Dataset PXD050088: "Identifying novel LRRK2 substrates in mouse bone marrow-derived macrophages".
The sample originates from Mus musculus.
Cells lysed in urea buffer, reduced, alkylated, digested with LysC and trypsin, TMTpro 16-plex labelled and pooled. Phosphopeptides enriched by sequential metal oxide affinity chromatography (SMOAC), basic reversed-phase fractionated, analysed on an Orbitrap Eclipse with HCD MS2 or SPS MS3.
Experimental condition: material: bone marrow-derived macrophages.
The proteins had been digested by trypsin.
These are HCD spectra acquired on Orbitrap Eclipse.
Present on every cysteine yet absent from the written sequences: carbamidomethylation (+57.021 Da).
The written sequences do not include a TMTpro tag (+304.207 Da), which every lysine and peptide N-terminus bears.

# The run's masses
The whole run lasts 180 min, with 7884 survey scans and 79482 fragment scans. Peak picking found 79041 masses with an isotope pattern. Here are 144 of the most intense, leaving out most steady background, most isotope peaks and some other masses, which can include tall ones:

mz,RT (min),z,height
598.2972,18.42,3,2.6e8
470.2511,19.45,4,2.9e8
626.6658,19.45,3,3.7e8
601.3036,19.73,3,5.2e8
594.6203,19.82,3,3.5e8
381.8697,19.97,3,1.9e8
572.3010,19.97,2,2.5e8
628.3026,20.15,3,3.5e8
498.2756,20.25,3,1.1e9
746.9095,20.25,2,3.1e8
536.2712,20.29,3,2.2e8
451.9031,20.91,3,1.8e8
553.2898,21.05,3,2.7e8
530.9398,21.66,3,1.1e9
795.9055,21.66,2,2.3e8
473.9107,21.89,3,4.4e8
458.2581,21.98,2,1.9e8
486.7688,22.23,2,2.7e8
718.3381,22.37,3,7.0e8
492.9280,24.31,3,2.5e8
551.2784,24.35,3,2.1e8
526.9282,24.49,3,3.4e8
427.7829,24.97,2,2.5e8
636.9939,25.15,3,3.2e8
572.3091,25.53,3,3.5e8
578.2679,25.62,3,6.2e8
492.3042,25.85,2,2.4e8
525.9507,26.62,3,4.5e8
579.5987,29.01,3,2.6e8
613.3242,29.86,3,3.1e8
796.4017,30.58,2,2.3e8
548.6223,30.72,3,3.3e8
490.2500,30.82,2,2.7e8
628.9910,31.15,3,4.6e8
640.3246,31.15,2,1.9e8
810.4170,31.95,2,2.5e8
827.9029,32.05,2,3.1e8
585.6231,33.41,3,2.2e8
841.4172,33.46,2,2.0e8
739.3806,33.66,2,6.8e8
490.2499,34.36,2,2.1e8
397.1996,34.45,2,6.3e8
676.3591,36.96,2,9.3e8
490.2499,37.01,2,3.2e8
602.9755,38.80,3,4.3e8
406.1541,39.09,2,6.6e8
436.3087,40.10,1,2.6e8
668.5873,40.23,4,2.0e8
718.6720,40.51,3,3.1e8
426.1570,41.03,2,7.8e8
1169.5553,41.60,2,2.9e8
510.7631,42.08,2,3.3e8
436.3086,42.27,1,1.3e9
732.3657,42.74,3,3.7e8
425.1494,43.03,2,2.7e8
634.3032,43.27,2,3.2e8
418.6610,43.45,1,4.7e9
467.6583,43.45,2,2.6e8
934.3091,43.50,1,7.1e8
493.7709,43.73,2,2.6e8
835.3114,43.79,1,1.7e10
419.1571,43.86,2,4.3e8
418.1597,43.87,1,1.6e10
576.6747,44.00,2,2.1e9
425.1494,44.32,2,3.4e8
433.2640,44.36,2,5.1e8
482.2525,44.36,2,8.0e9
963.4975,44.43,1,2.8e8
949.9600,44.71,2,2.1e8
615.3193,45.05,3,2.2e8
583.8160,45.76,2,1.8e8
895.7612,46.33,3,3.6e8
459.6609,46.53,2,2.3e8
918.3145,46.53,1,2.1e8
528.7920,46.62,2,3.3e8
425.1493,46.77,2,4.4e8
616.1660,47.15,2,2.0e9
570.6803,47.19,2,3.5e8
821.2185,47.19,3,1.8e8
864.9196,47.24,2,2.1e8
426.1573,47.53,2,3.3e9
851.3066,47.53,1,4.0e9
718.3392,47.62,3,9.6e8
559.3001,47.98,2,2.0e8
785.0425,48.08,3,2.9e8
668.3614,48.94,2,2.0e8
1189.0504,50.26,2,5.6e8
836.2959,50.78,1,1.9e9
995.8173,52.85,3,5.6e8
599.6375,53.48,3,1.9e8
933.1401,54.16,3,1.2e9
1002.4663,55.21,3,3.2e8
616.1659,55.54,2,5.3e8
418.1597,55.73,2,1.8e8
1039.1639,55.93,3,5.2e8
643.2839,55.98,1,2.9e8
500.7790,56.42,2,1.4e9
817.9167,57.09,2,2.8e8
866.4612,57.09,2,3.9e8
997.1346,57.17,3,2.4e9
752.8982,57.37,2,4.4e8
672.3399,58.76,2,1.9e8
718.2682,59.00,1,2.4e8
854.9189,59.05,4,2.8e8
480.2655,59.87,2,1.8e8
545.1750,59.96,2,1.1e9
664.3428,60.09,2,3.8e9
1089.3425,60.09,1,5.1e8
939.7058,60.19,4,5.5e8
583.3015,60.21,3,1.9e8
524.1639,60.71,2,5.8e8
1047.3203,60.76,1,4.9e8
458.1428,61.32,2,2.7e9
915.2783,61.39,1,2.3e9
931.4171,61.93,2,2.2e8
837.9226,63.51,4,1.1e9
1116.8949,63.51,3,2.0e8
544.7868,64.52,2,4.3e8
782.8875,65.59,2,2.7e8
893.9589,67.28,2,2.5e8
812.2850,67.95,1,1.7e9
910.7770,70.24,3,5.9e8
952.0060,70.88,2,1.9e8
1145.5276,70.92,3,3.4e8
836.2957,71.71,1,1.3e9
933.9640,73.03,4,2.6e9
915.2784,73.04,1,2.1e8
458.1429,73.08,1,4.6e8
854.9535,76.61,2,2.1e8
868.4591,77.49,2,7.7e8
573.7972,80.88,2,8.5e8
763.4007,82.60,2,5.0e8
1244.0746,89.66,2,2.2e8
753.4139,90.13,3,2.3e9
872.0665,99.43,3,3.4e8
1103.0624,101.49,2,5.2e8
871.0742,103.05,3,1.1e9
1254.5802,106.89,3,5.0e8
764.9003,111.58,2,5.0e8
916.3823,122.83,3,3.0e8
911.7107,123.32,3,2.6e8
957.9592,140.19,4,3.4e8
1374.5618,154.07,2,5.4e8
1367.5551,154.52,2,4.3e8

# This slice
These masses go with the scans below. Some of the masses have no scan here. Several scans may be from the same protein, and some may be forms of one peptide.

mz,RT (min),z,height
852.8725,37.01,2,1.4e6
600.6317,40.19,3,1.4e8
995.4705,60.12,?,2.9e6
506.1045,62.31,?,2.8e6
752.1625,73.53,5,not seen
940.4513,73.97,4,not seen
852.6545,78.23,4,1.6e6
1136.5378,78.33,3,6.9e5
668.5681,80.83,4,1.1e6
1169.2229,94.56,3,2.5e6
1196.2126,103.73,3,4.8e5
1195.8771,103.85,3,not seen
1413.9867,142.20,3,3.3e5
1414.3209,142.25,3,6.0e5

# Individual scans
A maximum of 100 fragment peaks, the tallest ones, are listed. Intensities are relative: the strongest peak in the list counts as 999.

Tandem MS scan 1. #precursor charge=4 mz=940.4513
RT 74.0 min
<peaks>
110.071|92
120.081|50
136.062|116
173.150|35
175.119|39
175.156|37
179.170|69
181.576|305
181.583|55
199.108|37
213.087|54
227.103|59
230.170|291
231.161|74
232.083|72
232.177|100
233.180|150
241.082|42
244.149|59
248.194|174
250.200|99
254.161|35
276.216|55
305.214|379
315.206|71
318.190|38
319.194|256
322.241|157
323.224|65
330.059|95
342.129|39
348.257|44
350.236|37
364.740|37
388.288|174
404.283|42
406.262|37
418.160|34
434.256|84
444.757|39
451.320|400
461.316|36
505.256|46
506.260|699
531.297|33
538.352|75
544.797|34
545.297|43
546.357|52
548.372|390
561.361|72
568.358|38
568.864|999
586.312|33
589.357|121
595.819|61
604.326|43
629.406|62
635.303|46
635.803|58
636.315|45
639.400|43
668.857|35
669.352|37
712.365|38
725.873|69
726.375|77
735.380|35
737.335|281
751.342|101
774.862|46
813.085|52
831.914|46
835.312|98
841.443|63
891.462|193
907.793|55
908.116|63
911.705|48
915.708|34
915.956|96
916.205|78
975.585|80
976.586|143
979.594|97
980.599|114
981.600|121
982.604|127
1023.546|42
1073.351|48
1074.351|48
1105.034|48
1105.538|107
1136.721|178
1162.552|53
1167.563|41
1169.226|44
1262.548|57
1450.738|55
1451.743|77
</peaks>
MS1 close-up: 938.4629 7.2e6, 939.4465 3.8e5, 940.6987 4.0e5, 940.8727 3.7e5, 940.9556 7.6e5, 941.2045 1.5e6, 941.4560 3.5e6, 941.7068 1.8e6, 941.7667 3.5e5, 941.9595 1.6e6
Interpreted peaks:
y1 451.320
y2 548.372
y7 1136.721
y7++ 568.864
y16++ 1105.034
b1 461.316
b1++ 231.161
b10++ 774.862
b3-H3PO4 629.406
b3-H3PO4++ 315.206
b4-H3PO4++ 364.740
b5-H3PO4++ 444.757
b7-H3PO4++ 544.797
b8-H2O++ 635.303
b9-H3PO4++ 668.857
b10-H3PO4 1450.738
b10-H3PO4++ 725.873
b12-H3PO4++ 831.914
int PDE 342.129
int PRVVH 589.357
immonium H 110.071
immonium F 120.081
tag ion 305.214
b7-H3PO4++ M+1 545.297
b8-H2O++ M+1 635.803
b10-H3PO4++ M+1 726.375
y16++ M+1 1105.538
b10-H3PO4 M+1 1451.743
Best hit: RVS(+79.97)VCAETFNPDEEEEDNDPRVVHPK at M+2
P(correct): 0.85
Lower-ranked matches: other, probability 0.15
Source protein: cAMP-dependent protein kinase type II-alpha regulatory subunit (Prkar2a, P12367)

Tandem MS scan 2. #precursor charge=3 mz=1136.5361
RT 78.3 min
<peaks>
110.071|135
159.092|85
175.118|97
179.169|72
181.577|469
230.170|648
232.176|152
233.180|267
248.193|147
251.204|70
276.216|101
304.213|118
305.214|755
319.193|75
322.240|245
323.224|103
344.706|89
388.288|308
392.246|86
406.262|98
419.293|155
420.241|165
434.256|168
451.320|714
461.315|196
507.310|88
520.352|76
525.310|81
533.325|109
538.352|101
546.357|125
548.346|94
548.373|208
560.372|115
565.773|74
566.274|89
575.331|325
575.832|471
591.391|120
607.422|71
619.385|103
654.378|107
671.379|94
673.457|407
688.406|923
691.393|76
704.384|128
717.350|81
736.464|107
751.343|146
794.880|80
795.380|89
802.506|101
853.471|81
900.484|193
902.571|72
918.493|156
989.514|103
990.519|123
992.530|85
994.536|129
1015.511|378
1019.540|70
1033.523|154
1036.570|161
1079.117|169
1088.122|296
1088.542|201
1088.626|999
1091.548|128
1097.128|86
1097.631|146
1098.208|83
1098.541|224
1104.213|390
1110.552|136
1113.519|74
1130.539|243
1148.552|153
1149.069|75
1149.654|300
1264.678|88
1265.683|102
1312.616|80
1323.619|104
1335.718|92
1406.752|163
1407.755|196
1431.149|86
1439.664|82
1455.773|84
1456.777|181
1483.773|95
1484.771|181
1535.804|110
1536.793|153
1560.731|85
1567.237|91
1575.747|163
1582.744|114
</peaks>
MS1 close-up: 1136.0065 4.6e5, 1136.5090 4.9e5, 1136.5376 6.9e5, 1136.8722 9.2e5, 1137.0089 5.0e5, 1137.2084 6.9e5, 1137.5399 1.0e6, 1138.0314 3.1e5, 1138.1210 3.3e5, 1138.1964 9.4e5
Interpreted peaks:
y1 451.320
y2 607.422
y2++ 304.213
y3 736.464
y6 1036.570
y7 1149.654
y7++ 575.331
y8 1264.678
y9 1335.718
y10 1406.752
y11 1535.804
b1 461.315
b2 548.346
b3 619.385
y6-NH3 1019.540
b4-H3PO4 688.406
b4-H3PO4++ 344.706
b6-H3PO4 900.484
b7-H3PO4 1015.511
b8-H3PO4++ 565.773
b13-H3PO4++ 794.880
a2 520.352
a3 591.391
precursor-H2O+++ 1130.539
immonium W 159.092
tag ion 305.214
b8-H3PO4++ M+1 566.274
b13-H3PO4++ M+1 795.380
y8 M+1 1265.683
y10 M+1 1407.755
Best hit: RSAS(+79.97)PDDDLGSSNWEAADLGNEERK
P(correct): 0.95
Source protein: Small acidic protein (Smap, Q9R0P4)

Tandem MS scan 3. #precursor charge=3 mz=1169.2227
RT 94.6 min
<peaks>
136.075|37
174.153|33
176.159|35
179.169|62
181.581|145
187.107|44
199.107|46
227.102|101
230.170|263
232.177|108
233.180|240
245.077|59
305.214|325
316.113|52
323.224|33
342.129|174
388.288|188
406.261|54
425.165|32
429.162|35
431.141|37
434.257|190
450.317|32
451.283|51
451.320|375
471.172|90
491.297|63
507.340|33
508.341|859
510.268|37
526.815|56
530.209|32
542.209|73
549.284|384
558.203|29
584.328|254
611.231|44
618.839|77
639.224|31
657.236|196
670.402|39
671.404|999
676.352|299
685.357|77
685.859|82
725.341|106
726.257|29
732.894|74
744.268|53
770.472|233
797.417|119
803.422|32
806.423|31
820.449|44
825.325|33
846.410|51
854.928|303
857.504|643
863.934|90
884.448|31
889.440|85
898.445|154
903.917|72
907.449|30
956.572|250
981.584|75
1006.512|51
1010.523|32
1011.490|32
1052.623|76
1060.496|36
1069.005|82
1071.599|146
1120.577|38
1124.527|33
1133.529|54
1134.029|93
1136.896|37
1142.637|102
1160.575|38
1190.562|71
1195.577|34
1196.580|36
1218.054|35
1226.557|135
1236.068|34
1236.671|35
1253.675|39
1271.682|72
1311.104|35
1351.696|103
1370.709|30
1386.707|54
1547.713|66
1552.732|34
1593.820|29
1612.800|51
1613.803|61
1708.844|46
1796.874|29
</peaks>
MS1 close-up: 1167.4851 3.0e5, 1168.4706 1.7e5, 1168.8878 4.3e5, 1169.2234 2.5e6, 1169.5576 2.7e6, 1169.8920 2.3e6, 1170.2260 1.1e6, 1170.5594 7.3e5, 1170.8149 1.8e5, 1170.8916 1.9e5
Interpreted peaks:
y1 451.320
y2 508.341
y3 671.404
y4 770.472
y5 857.504
y6 956.572
y7 1071.599
y8 1142.637
y9 1271.682
y10 1386.707
y12 1612.800
b1 434.257
b2 549.284
b3 981.584
b3++ 491.297
b4 1052.623
b4++ 526.815
b5++ 584.328
b7++ 725.341
b9++ 846.410
b10++ 903.917
y9-H2O 1253.675
b6-H3PO4 1236.671
b6-H3PO4++ 618.839
b7-H3PO4 1351.696
b7-H3PO4++ 676.352
b8-H3PO4++ 732.894
b9-H3PO4 1593.820
b9-H3PO4++ 797.417
b10-H3PO4 1708.844
b10-H3PO4++ 854.928
b11-H3PO4++ 898.445
b13-H3PO4++ 1011.490
b14-H3PO4++ 1069.005
b15-H3PO4++ 1133.529
b17-H3PO4++ 1226.557
a1 406.261
int VS 187.107
int PE-CO 199.107
int PE 227.102
int ED 245.077
int DEA 316.113
int PED 342.129
int EDSP 429.162
int DEAD 431.141
int PEDE 471.172
int PEDEA 542.209
int PEDEAD 657.236
immonium Y 136.075
tag ion 305.214
b15-H3PO4++ M+1 1134.029
y12 M+1 1613.803
Best hit: EDKADS(+79.97)DLEDSPEDEADVSVYGK
P(correct): 0.99
Source protein: Kinesin-like protein KIF20A (Kif20a, P97329)

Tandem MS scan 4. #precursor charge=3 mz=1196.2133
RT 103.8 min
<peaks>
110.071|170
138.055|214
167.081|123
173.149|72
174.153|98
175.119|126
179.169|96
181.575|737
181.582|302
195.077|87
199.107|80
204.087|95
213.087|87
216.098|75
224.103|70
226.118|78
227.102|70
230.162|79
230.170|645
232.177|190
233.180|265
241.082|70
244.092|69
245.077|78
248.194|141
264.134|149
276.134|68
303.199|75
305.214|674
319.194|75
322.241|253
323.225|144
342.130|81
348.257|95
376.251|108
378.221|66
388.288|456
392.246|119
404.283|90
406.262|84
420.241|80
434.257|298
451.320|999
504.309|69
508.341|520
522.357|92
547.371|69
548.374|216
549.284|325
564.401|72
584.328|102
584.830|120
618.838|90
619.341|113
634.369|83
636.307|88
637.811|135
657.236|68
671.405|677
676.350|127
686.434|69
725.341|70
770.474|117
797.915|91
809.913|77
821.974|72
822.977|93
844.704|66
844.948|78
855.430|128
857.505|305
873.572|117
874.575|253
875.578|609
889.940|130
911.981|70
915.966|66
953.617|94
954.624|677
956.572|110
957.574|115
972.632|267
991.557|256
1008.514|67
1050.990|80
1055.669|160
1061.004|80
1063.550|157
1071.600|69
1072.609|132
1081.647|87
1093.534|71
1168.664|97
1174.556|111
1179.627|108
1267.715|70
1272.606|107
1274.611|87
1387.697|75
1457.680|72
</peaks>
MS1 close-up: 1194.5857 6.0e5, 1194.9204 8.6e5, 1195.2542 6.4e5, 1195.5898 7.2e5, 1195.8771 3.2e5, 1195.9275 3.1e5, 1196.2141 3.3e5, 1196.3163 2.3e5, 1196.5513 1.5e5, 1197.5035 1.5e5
Interpreted peaks:
y1 451.320
y2 508.341
y3 671.405
y4 770.474
y5 857.505
y6 956.572
y7 1071.600
b1 434.257
b2 549.284
b5++ 584.328
b7++ 725.341
b6-H3PO4++ 618.838
b7-H3PO4++ 676.350
a1 406.262
int PED 342.130
int PEDEAD 657.236
tag ion 305.214
b5++ M+1 584.830
b6-H3PO4++ M+1 619.341
y6 M+1 957.574
y7 M+1 1072.609
Best hit: EDKADS(+79.97)DLEDS(+79.97)PEDEADVSVYGK at M+1
P(correct): 0.99
Source protein: Kinesin-like protein KIF20A (Kif20a, P97329)

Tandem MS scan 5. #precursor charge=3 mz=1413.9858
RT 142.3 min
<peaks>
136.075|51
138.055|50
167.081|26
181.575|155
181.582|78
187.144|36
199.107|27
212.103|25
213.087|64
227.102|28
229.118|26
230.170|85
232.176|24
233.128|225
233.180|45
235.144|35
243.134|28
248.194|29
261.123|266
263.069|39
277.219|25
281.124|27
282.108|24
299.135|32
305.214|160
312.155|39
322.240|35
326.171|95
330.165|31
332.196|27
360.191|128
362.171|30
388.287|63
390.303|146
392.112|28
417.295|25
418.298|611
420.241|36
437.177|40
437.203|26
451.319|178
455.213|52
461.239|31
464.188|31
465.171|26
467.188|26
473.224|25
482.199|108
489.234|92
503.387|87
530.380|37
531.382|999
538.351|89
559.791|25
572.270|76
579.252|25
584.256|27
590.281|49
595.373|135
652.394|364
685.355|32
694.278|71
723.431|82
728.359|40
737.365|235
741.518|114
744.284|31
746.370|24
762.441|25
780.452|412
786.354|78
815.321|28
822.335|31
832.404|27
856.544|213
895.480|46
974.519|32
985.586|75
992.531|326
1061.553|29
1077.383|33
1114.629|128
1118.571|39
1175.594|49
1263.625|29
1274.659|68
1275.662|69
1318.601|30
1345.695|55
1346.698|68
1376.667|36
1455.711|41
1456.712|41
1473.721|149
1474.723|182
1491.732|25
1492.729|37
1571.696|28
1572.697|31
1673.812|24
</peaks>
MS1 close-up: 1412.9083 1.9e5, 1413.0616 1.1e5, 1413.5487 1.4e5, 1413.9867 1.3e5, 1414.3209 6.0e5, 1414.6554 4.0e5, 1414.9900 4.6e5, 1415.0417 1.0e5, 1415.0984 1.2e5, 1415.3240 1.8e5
Interpreted peaks:
y1 451.319
y2 538.351
y3 595.373
y4 652.394
y5 723.431
y6 780.452
y7 895.480
y8 992.531
y15 1571.696
y15++ 786.354
b1 418.298
b2 531.382
b4 741.518
b5 856.544
b6 985.586
b7 1114.629
b8 1274.659
b9 1345.695
b10 1492.729
y6-H2O 762.441
y8-H2O 974.519
y9-H3PO4 1061.553
y10-H3PO4 1118.571
y10-H3PO4++ 559.791
y11-H3PO4 1175.594
y14-H3PO4 1376.667
y15-H3PO4 1473.721
y15-H3PO4++ 737.365
b10-H2O 1474.723
a1 390.303
a2 503.387
int TP 199.107
int PGG 212.103
int PD 213.087
int EP 227.102
int LD 229.118
int PY-CO 233.128
int LE 243.134
int PY 261.123
int M(+15.99)D 263.069
int PGGS 299.135
int VET-H2O 312.155
int PLD 326.171
int VET 330.165
int PYV 360.191
int TPY 362.171
int M(+15.99)DE 392.112
int PLDE 455.213
int TPYV 461.239
int ETLE 473.224
int PYVE 489.234
int PLDEE 584.256
int PYVET 590.281
int PLDEEC 744.284
immonium Y 136.075
tag ion 305.214
b8 M+1 1275.662
b9 M+1 1346.698
y15 M+1 1572.697
Best hit: LIPLDEECAM(+15.99)DETPYVETLEPGGSGGS(+79.97)PDGAGGSK
P(correct): 0.99
Source protein: Serine/threonine-protein phosphatase 1 regulatory subunit 10 (Ppp1r10, Q80W00)

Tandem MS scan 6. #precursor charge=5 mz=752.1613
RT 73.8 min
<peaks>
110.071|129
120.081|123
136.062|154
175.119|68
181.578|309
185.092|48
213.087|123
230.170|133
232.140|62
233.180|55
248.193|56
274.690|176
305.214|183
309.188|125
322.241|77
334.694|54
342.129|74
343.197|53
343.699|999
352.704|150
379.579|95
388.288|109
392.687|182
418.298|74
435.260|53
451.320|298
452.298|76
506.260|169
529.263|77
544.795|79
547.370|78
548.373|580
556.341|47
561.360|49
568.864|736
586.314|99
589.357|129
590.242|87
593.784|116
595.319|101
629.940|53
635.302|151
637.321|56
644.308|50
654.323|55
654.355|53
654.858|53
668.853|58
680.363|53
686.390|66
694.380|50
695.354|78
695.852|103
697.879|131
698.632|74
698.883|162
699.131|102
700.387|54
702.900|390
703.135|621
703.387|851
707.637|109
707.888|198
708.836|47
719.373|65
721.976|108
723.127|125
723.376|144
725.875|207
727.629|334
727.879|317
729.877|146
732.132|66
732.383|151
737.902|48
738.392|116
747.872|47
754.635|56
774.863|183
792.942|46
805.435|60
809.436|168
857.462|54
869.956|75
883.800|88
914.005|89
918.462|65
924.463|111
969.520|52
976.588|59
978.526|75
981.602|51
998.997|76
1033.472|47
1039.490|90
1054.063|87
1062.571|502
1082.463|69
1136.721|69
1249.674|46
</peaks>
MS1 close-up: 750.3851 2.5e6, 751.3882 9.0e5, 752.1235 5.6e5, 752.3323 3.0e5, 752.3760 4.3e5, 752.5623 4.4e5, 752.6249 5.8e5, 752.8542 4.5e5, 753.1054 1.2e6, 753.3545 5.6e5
Interpreted peaks:
y1 451.320
y2 548.373
y2++ 274.690
y7 1136.721
y7++ 568.864
y7+++ 379.579
y11++ 805.435
y12++ 869.956
y14++ 998.997
b6++ 529.263
b7++ 593.784
b8++ 644.308
b10++ 774.863
b7-H3PO4++ 544.795
b8-H3PO4++ 595.319
b8-H2O++ 635.302
b9-H3PO4++ 668.853
b9-H2O++ 708.836
b10-H3PO4++ 725.875
int PDE 342.129
int PRVV 452.298
int PRVVH 589.357
immonium H 110.071
immonium F 120.081
tag ion 305.214
Best hit: RVS(+79.97)VCAETFNPDEEEEDNDPRVVHPK
P(correct): 0.90
Source protein: cAMP-dependent protein kinase type II-alpha regulatory subunit (Prkar2a, P12367)

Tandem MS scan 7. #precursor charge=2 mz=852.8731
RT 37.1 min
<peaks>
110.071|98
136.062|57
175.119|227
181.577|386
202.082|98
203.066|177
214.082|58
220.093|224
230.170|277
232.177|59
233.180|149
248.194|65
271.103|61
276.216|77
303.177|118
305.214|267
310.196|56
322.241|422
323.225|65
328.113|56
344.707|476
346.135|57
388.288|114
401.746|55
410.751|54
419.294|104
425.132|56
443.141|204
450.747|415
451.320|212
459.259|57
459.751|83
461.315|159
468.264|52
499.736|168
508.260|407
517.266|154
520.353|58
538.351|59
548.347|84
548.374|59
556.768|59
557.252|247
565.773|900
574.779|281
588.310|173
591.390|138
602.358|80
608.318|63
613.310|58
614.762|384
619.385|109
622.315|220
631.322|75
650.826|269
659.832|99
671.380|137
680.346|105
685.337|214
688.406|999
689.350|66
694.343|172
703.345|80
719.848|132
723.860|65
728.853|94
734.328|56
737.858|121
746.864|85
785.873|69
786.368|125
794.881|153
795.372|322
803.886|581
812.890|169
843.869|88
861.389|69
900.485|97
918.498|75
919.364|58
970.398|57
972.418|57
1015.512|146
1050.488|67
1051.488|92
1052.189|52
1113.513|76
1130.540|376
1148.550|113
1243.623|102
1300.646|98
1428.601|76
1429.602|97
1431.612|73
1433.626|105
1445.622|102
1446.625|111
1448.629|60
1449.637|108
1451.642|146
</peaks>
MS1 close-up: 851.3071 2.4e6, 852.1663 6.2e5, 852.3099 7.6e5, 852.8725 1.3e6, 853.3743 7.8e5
Relative to scan 2, the neutral mass is about 1702.85 Da lighter. Shared peaks include that scan's b1, b2 and b3.
Interpreted peaks:
y2 220.093
y9 919.364
b1 461.315
b2 548.347
b3 619.385
b6++ 499.736
b7++ 557.252
b8++ 614.762
y2-H2O 202.082
y2-NH3 203.066
y4-H2O 346.135
b3-NH3 602.358
b4-H3PO4 688.406
b6-H3PO4 900.485
b6-H3PO4++ 450.747
b7-H3PO4 1015.512
b7-H3PO4++ 508.260
b8-H3PO4 1130.540
b8-H3PO4++ 565.773
b9-H3PO4 1243.623
b9-H3PO4++ 622.315
b10-H3PO4 1300.646
b10-H3PO4++ 650.826
b11-H3PO4++ 694.343
b11-H2O++ 734.328
b12-H3PO4++ 737.858
a2 520.353
a3 591.390
precursor-H3PO4++ 803.886
precursor-H2O++ 843.869
int PDD 328.113
int PDDD 443.141
tag ion 305.214
Best hit: RSAS(+79.97)PDDDLGSSN
P(correct): 0.99
Source protein: Small acidic protein (Smap, Q9R0P4)

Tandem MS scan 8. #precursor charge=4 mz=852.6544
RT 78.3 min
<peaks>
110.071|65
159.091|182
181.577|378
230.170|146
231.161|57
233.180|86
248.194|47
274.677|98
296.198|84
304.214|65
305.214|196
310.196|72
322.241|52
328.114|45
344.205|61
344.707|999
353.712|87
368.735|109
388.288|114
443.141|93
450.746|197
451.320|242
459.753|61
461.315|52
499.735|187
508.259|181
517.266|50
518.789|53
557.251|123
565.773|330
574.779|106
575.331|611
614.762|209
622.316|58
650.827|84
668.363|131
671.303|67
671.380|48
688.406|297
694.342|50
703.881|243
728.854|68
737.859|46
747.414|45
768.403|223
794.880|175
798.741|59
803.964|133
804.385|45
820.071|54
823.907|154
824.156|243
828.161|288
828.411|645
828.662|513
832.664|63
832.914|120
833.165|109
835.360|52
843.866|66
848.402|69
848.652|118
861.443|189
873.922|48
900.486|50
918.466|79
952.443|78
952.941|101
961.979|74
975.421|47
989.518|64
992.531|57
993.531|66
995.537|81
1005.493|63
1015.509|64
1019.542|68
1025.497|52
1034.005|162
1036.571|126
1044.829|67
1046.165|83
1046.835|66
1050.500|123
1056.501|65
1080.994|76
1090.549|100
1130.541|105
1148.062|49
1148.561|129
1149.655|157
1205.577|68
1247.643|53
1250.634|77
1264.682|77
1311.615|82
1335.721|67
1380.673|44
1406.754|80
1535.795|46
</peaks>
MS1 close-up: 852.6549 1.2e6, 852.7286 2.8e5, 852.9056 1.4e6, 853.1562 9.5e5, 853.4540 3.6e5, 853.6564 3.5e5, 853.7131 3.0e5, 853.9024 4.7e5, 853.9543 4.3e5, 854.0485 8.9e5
The same neutral mass as scan 2, at another charge and at about the same time. Shared peaks include scan 2's y2++, y6, y7, y7++, y8, y9, y10 and y11.
Interpreted peaks:
y1 451.320
y2++ 304.214
y3++ 368.735
y6 1036.571
y6++ 518.789
y7 1149.655
y7++ 575.331
y8 1264.682
y9 1335.721
y9++ 668.363
y10 1406.754
y10++ 703.881
y11 1535.795
y11++ 768.403
y12++ 861.443
y13++ 918.466
y14++ 961.979
y15++ 1005.493
y16++ 1034.005
y17++ 1090.549
y18++ 1148.062
y19++ 1205.577
y21++ 1311.615
b1 461.315
b1++ 231.161
b2++ 274.677
b3++ 310.196
b6++ 499.735
b7++ 557.251
b8++ 614.762
b9++ 671.303
b13++ 843.866
y6-NH3 1019.542
y16-NH3++ 1025.497
b4-H3PO4 688.406
b4-H3PO4++ 344.707
b6-H3PO4 900.486
b6-H3PO4++ 450.746
b7-H3PO4 1015.509
b7-H3PO4++ 508.259
b8-H3PO4 1130.541
b8-H3PO4++ 565.773
b9-H3PO4++ 622.316
b10-H3PO4++ 650.827
b11-H3PO4++ 694.342
b12-H3PO4++ 737.859
b13-H3PO4++ 794.880
b13-NH3++ 835.360
b15-H3PO4++ 952.443
b18-H3PO4++ 1080.994
precursor-H3PO4++++ 828.161
precursor-NH3++++ 848.402
int PDD 328.114
int PDDD 443.141
immonium W 159.091
tag ion 305.214
precursor-H3PO4++++ M+1 828.411
precursor-H3PO4++++ M+2 828.662
precursor-NH3++++ M+1 848.652
b15-H3PO4++ M+1 952.941
y18++ M+1 1148.561
Best hit: RSAS(+79.97)PDDDLGSSNWEAADLGNEERK
P(correct): 0.99
Source protein: Small acidic protein (Smap, Q9R0P4)

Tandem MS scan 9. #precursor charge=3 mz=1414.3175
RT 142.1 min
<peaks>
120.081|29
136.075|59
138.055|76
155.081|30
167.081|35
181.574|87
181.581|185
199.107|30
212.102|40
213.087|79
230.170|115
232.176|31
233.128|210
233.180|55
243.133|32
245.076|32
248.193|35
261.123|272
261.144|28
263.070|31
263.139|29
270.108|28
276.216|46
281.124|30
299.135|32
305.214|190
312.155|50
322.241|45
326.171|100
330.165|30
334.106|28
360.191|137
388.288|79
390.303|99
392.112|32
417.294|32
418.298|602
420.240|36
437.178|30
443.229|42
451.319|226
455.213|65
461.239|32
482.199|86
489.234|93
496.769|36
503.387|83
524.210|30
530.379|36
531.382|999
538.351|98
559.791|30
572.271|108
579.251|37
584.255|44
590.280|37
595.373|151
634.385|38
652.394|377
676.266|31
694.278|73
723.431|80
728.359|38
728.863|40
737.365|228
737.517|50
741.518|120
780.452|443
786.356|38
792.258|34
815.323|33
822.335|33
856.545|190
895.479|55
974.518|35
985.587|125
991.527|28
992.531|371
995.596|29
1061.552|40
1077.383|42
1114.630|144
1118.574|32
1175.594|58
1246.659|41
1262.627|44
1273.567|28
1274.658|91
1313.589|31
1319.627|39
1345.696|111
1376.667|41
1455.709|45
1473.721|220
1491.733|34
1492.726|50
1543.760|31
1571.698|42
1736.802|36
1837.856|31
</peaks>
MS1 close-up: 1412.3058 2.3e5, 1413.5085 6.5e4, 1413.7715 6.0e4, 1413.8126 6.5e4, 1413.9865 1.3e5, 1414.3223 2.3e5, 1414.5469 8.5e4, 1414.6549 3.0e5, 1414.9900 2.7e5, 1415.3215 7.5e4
Interpreted peaks:
y1 451.319
y2 538.351
y3 595.373
y4 652.394
y5 723.431
y6 780.452
y7 895.479
y8 992.531
y8++ 496.769
y11 1273.567
y15 1571.698
y15++ 786.356
b1 418.298
b2 531.382
b4 741.518
b5 856.545
b6 985.587
b7 1114.630
b8 1274.658
b9 1345.696
b10 1492.726
b12 1736.802
b13 1837.856
y4-H2O 634.385
y8-H2O 974.518
y9-H3PO4 1061.552
y10-H3PO4 1118.574
y10-H3PO4++ 559.791
y11-H3PO4 1175.594
y12-H3PO4 1262.627
y14-H3PO4 1376.667
y15-H3PO4 1473.721
y15-H3PO4++ 737.365
b11-CH4SO 1543.760
a1 390.303
a2 503.387
a8 1246.659
int PG 155.081
int TP 199.107
int PGG 212.102
int PD 213.087
int PY-CO 233.128
int LE 243.133
int DE 245.076
int PY 261.123
int M(+15.99)D 263.070
int YV 263.139
int PDG 270.108
int PGGS 299.135
int VET-H2O 312.155
int PLD 326.171
int VET 330.165
int AM(+15.99)D 334.106
int PYV 360.191
int M(+15.99)DE 392.112
int PLDE 455.213
int TPYV 461.239
int PYVE 489.234
int PLDEE 584.255
int PYVET 590.280
immonium Y 136.075
tag ion 305.214
Best hit: LIPLDEECAM(+15.99)DETPYVETLEPGGSGGS(+79.97)PDGAGGSK at M+1
P(correct): 0.99
Source protein: Serine/threonine-protein phosphatase 1 regulatory subunit 10 (Ppp1r10, Q80W00)

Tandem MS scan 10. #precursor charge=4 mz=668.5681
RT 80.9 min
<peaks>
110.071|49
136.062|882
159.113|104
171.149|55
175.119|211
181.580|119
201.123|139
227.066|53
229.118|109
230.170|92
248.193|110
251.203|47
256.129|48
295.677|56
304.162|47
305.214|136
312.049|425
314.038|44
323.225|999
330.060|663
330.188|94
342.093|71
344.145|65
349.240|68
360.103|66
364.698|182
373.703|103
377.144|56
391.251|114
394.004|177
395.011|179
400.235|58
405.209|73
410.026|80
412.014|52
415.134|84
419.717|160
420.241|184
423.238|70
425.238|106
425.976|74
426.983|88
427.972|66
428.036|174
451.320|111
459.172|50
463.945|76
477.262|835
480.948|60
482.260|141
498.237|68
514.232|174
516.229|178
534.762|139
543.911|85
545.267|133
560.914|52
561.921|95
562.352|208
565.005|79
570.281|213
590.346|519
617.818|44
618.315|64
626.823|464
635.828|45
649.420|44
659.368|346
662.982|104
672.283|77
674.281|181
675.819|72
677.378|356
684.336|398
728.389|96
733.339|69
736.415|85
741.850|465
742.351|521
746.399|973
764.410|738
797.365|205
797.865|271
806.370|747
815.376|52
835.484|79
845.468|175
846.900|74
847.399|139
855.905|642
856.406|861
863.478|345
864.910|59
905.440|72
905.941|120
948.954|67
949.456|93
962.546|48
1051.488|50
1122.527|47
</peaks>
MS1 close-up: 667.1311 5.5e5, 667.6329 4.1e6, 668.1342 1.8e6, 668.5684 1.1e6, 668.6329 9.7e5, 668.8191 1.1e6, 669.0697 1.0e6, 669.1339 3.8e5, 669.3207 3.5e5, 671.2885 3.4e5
Interpreted peaks:
y1 175.119
y2 304.162
y3 405.209
b1 420.241
b2 477.262
b3 590.346
b4 677.378
b5 764.410
b6 863.478
b7 962.546
y5-H3PO4 545.267
y7-H3PO4++ 419.717
y9-H3PO4++ 534.762
y10-H3PO4++ 570.281
y11-H3PO4++ 626.823
y12-H3PO4++ 684.336
y13-H3PO4++ 741.850
y14-H3PO4++ 806.370
y15-H3PO4++ 855.905
y16-H3PO4++ 905.440
y17-H3PO4++ 948.954
b4-H2O 659.368
b5-H2O 746.399
b6-H2O 845.468
a3 562.352
a5 736.415
a6 835.484
int LS 201.123
int VE 229.118
int EDD-H2O 342.093
int VED 344.145
int EDD 360.103
int VEDD 459.172
immonium H 110.071
tag ion 305.214
y13-H3PO4++ M+1 742.351
y15-H3PO4++ M+1 856.406
y16-H3PO4++ M+1 905.941
y17-H3PO4++ M+1 949.456
Best hit: DGLSSVVEDDLATEHRAS(+79.97)TER
P(correct): 0.90
Lower-ranked matches: DGLSSVVEDDLATEHRAST(+79.97)ER, probability 0.10
Localization is not certain.
Source protein: Extracellular serine/threonine protein kinase FAM20C (Fam20c, Q5MJS3)

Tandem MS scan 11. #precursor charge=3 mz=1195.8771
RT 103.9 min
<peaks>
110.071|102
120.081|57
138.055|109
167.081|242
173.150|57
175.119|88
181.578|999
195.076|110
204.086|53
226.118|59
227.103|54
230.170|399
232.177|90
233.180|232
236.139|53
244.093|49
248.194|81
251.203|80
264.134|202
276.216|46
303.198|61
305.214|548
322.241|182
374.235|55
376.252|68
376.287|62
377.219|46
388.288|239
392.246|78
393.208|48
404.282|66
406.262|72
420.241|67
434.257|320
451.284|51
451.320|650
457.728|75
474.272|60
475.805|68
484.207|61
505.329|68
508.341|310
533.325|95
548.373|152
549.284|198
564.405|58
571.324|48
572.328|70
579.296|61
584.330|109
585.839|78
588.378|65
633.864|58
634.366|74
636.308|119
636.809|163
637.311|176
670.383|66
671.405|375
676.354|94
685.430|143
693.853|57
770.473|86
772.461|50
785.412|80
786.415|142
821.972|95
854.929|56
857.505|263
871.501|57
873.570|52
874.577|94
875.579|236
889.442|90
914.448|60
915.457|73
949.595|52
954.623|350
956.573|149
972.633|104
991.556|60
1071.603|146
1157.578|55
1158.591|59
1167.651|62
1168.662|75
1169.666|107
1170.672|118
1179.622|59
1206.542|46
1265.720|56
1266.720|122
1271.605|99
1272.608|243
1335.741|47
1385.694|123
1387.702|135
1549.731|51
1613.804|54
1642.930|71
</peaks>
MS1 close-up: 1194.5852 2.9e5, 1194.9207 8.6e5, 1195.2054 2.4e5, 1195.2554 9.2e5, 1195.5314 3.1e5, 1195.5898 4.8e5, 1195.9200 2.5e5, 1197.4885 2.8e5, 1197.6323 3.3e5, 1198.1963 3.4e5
Relative to scan 3, this peptide measures about 79.96 Da heavier. Shared peaks include that scan's b5++, y1, y2, y3, y4, y5, y6 and y7.
Interpreted peaks:
y1 451.320
y2 508.341
y3 671.405
y4 770.473
y5 857.505
y6 956.573
y7 1071.603
y10++ 693.853
b1 434.257
b2 549.284
b5 1167.651
b5++ 584.330
b7-H3PO4++ 676.354
b10-H3PO4++ 854.929
a1 406.262
tag ion 305.214
b5 M+1 1168.662
b5 M+2 1169.666
b5 M+3 1170.672
Best hit: EDKADS(+79.97)DLEDS(+79.97)PEDEADVSVYGK
P(correct): 0.99
Source protein: Kinesin-like protein KIF20A (Kif20a, P97329)

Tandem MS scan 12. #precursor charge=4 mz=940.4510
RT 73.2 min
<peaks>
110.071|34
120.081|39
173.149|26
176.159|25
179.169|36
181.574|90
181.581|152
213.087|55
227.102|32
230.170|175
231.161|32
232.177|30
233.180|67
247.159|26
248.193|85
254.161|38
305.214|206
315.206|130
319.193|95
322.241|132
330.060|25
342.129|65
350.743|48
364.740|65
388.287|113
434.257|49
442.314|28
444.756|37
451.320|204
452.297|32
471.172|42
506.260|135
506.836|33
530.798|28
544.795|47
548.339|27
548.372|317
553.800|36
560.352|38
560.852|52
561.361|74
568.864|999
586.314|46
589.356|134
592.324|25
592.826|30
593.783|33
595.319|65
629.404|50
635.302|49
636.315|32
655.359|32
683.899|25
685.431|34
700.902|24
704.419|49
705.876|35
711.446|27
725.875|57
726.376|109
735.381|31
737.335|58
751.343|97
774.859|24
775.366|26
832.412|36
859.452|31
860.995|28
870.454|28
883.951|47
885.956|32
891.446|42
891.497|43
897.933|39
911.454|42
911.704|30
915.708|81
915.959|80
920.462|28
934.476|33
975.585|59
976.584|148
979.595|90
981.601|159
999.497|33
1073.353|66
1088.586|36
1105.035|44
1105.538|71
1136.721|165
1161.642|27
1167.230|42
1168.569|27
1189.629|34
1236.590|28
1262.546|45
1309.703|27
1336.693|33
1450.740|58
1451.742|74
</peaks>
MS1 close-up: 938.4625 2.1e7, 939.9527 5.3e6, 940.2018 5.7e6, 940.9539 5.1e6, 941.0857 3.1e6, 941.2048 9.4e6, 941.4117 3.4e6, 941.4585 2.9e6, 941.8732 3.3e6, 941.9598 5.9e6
Interpreted peaks:
y1 451.320
y2 548.372
y3 685.431
y7 1136.721
y7++ 568.864
y13++ 934.476
y16++ 1105.035
b1++ 231.161
b7++ 593.783
b10++ 774.859
y7-NH3++ 560.352
b3-H3PO4 629.404
b3-H3PO4++ 315.206
b4-H3PO4++ 364.740
b5-H3PO4++ 444.756
b7-H3PO4 1088.586
b7-H3PO4++ 544.795
b8-H3PO4 1189.629
b8-H3PO4++ 595.319
b8-H2O++ 635.302
b9-H3PO4 1336.693
b10-H3PO4 1450.740
b10-H3PO4++ 725.875
int PDE 342.129
int PRVV 452.297
int PDEE 471.172
int PRVVH 589.356
immonium H 110.071
immonium F 120.081
tag ion 305.214
y7-NH3++ M+1 560.852
b10-H3PO4++ M+1 726.376
b10++ M+1 775.366
y16++ M+1 1105.538
b10-H3PO4 M+1 1451.742
Best hit: RVS(+79.97)VCAETFNPDEEEEDNDPRVVHPK at M+2
P(correct): 0.99
Source protein: cAMP-dependent protein kinase type II-alpha regulatory subunit (Prkar2a, P12367)

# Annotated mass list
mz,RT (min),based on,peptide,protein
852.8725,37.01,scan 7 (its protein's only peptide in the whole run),RSAS(+79.97)PDDDLGSSN,Smap (rests on one peptide)
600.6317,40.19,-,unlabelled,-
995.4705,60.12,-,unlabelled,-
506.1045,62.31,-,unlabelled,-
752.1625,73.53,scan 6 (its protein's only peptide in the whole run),RVS(+79.97)VCAETFNPDEEEEDNDPRVVHPK,Prkar2a (rests on one peptide)
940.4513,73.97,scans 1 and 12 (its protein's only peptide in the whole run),RVS(+79.97)VCAETFNPDEEEEDNDPRVVHPK at M+2,Prkar2a (rests on one peptide)
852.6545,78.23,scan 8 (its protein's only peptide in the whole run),RSAS(+79.97)PDDDLGSSNWEAADLGNEERK,Smap (rests on one peptide)
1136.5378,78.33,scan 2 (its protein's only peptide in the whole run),RSAS(+79.97)PDDDLGSSNWEAADLGNEERK,Smap (rests on one peptide)
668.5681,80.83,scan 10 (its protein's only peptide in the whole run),DGLSSVVEDDLATEHRAS(+79.97)TER (site uncertain),Fam20c (rests on one peptide)
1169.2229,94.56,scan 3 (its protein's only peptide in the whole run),EDKADS(+79.97)DLEDSPEDEADVSVYGK,Kif20a (rests on one peptide)
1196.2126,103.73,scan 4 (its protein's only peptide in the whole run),EDKADS(+79.97)DLEDS(+79.97)PEDEADVSVYGK at M+1,Kif20a (rests on one peptide)
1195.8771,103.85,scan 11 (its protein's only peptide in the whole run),EDKADS(+79.97)DLEDS(+79.97)PEDEADVSVYGK,Kif20a (rests on one peptide)
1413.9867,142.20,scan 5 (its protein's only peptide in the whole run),LIPLDEECAM(+15.99)DETPYVETLEPGGSGGS(+79.97)PDGAGGSK,Ppp1r10 (rests on one peptide)
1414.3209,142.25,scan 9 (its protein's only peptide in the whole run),LIPLDEECAM(+15.99)DETPYVETLEPGGSGGS(+79.97)PDGAGGSK at M+1,Ppp1r10 (rests on one peptide)

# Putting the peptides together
- Scans 2, 7 and 8: 2 peptides of Small acidic protein (Smap, Q9R0P4). These scans cover residues 14-38 of its 181 residues.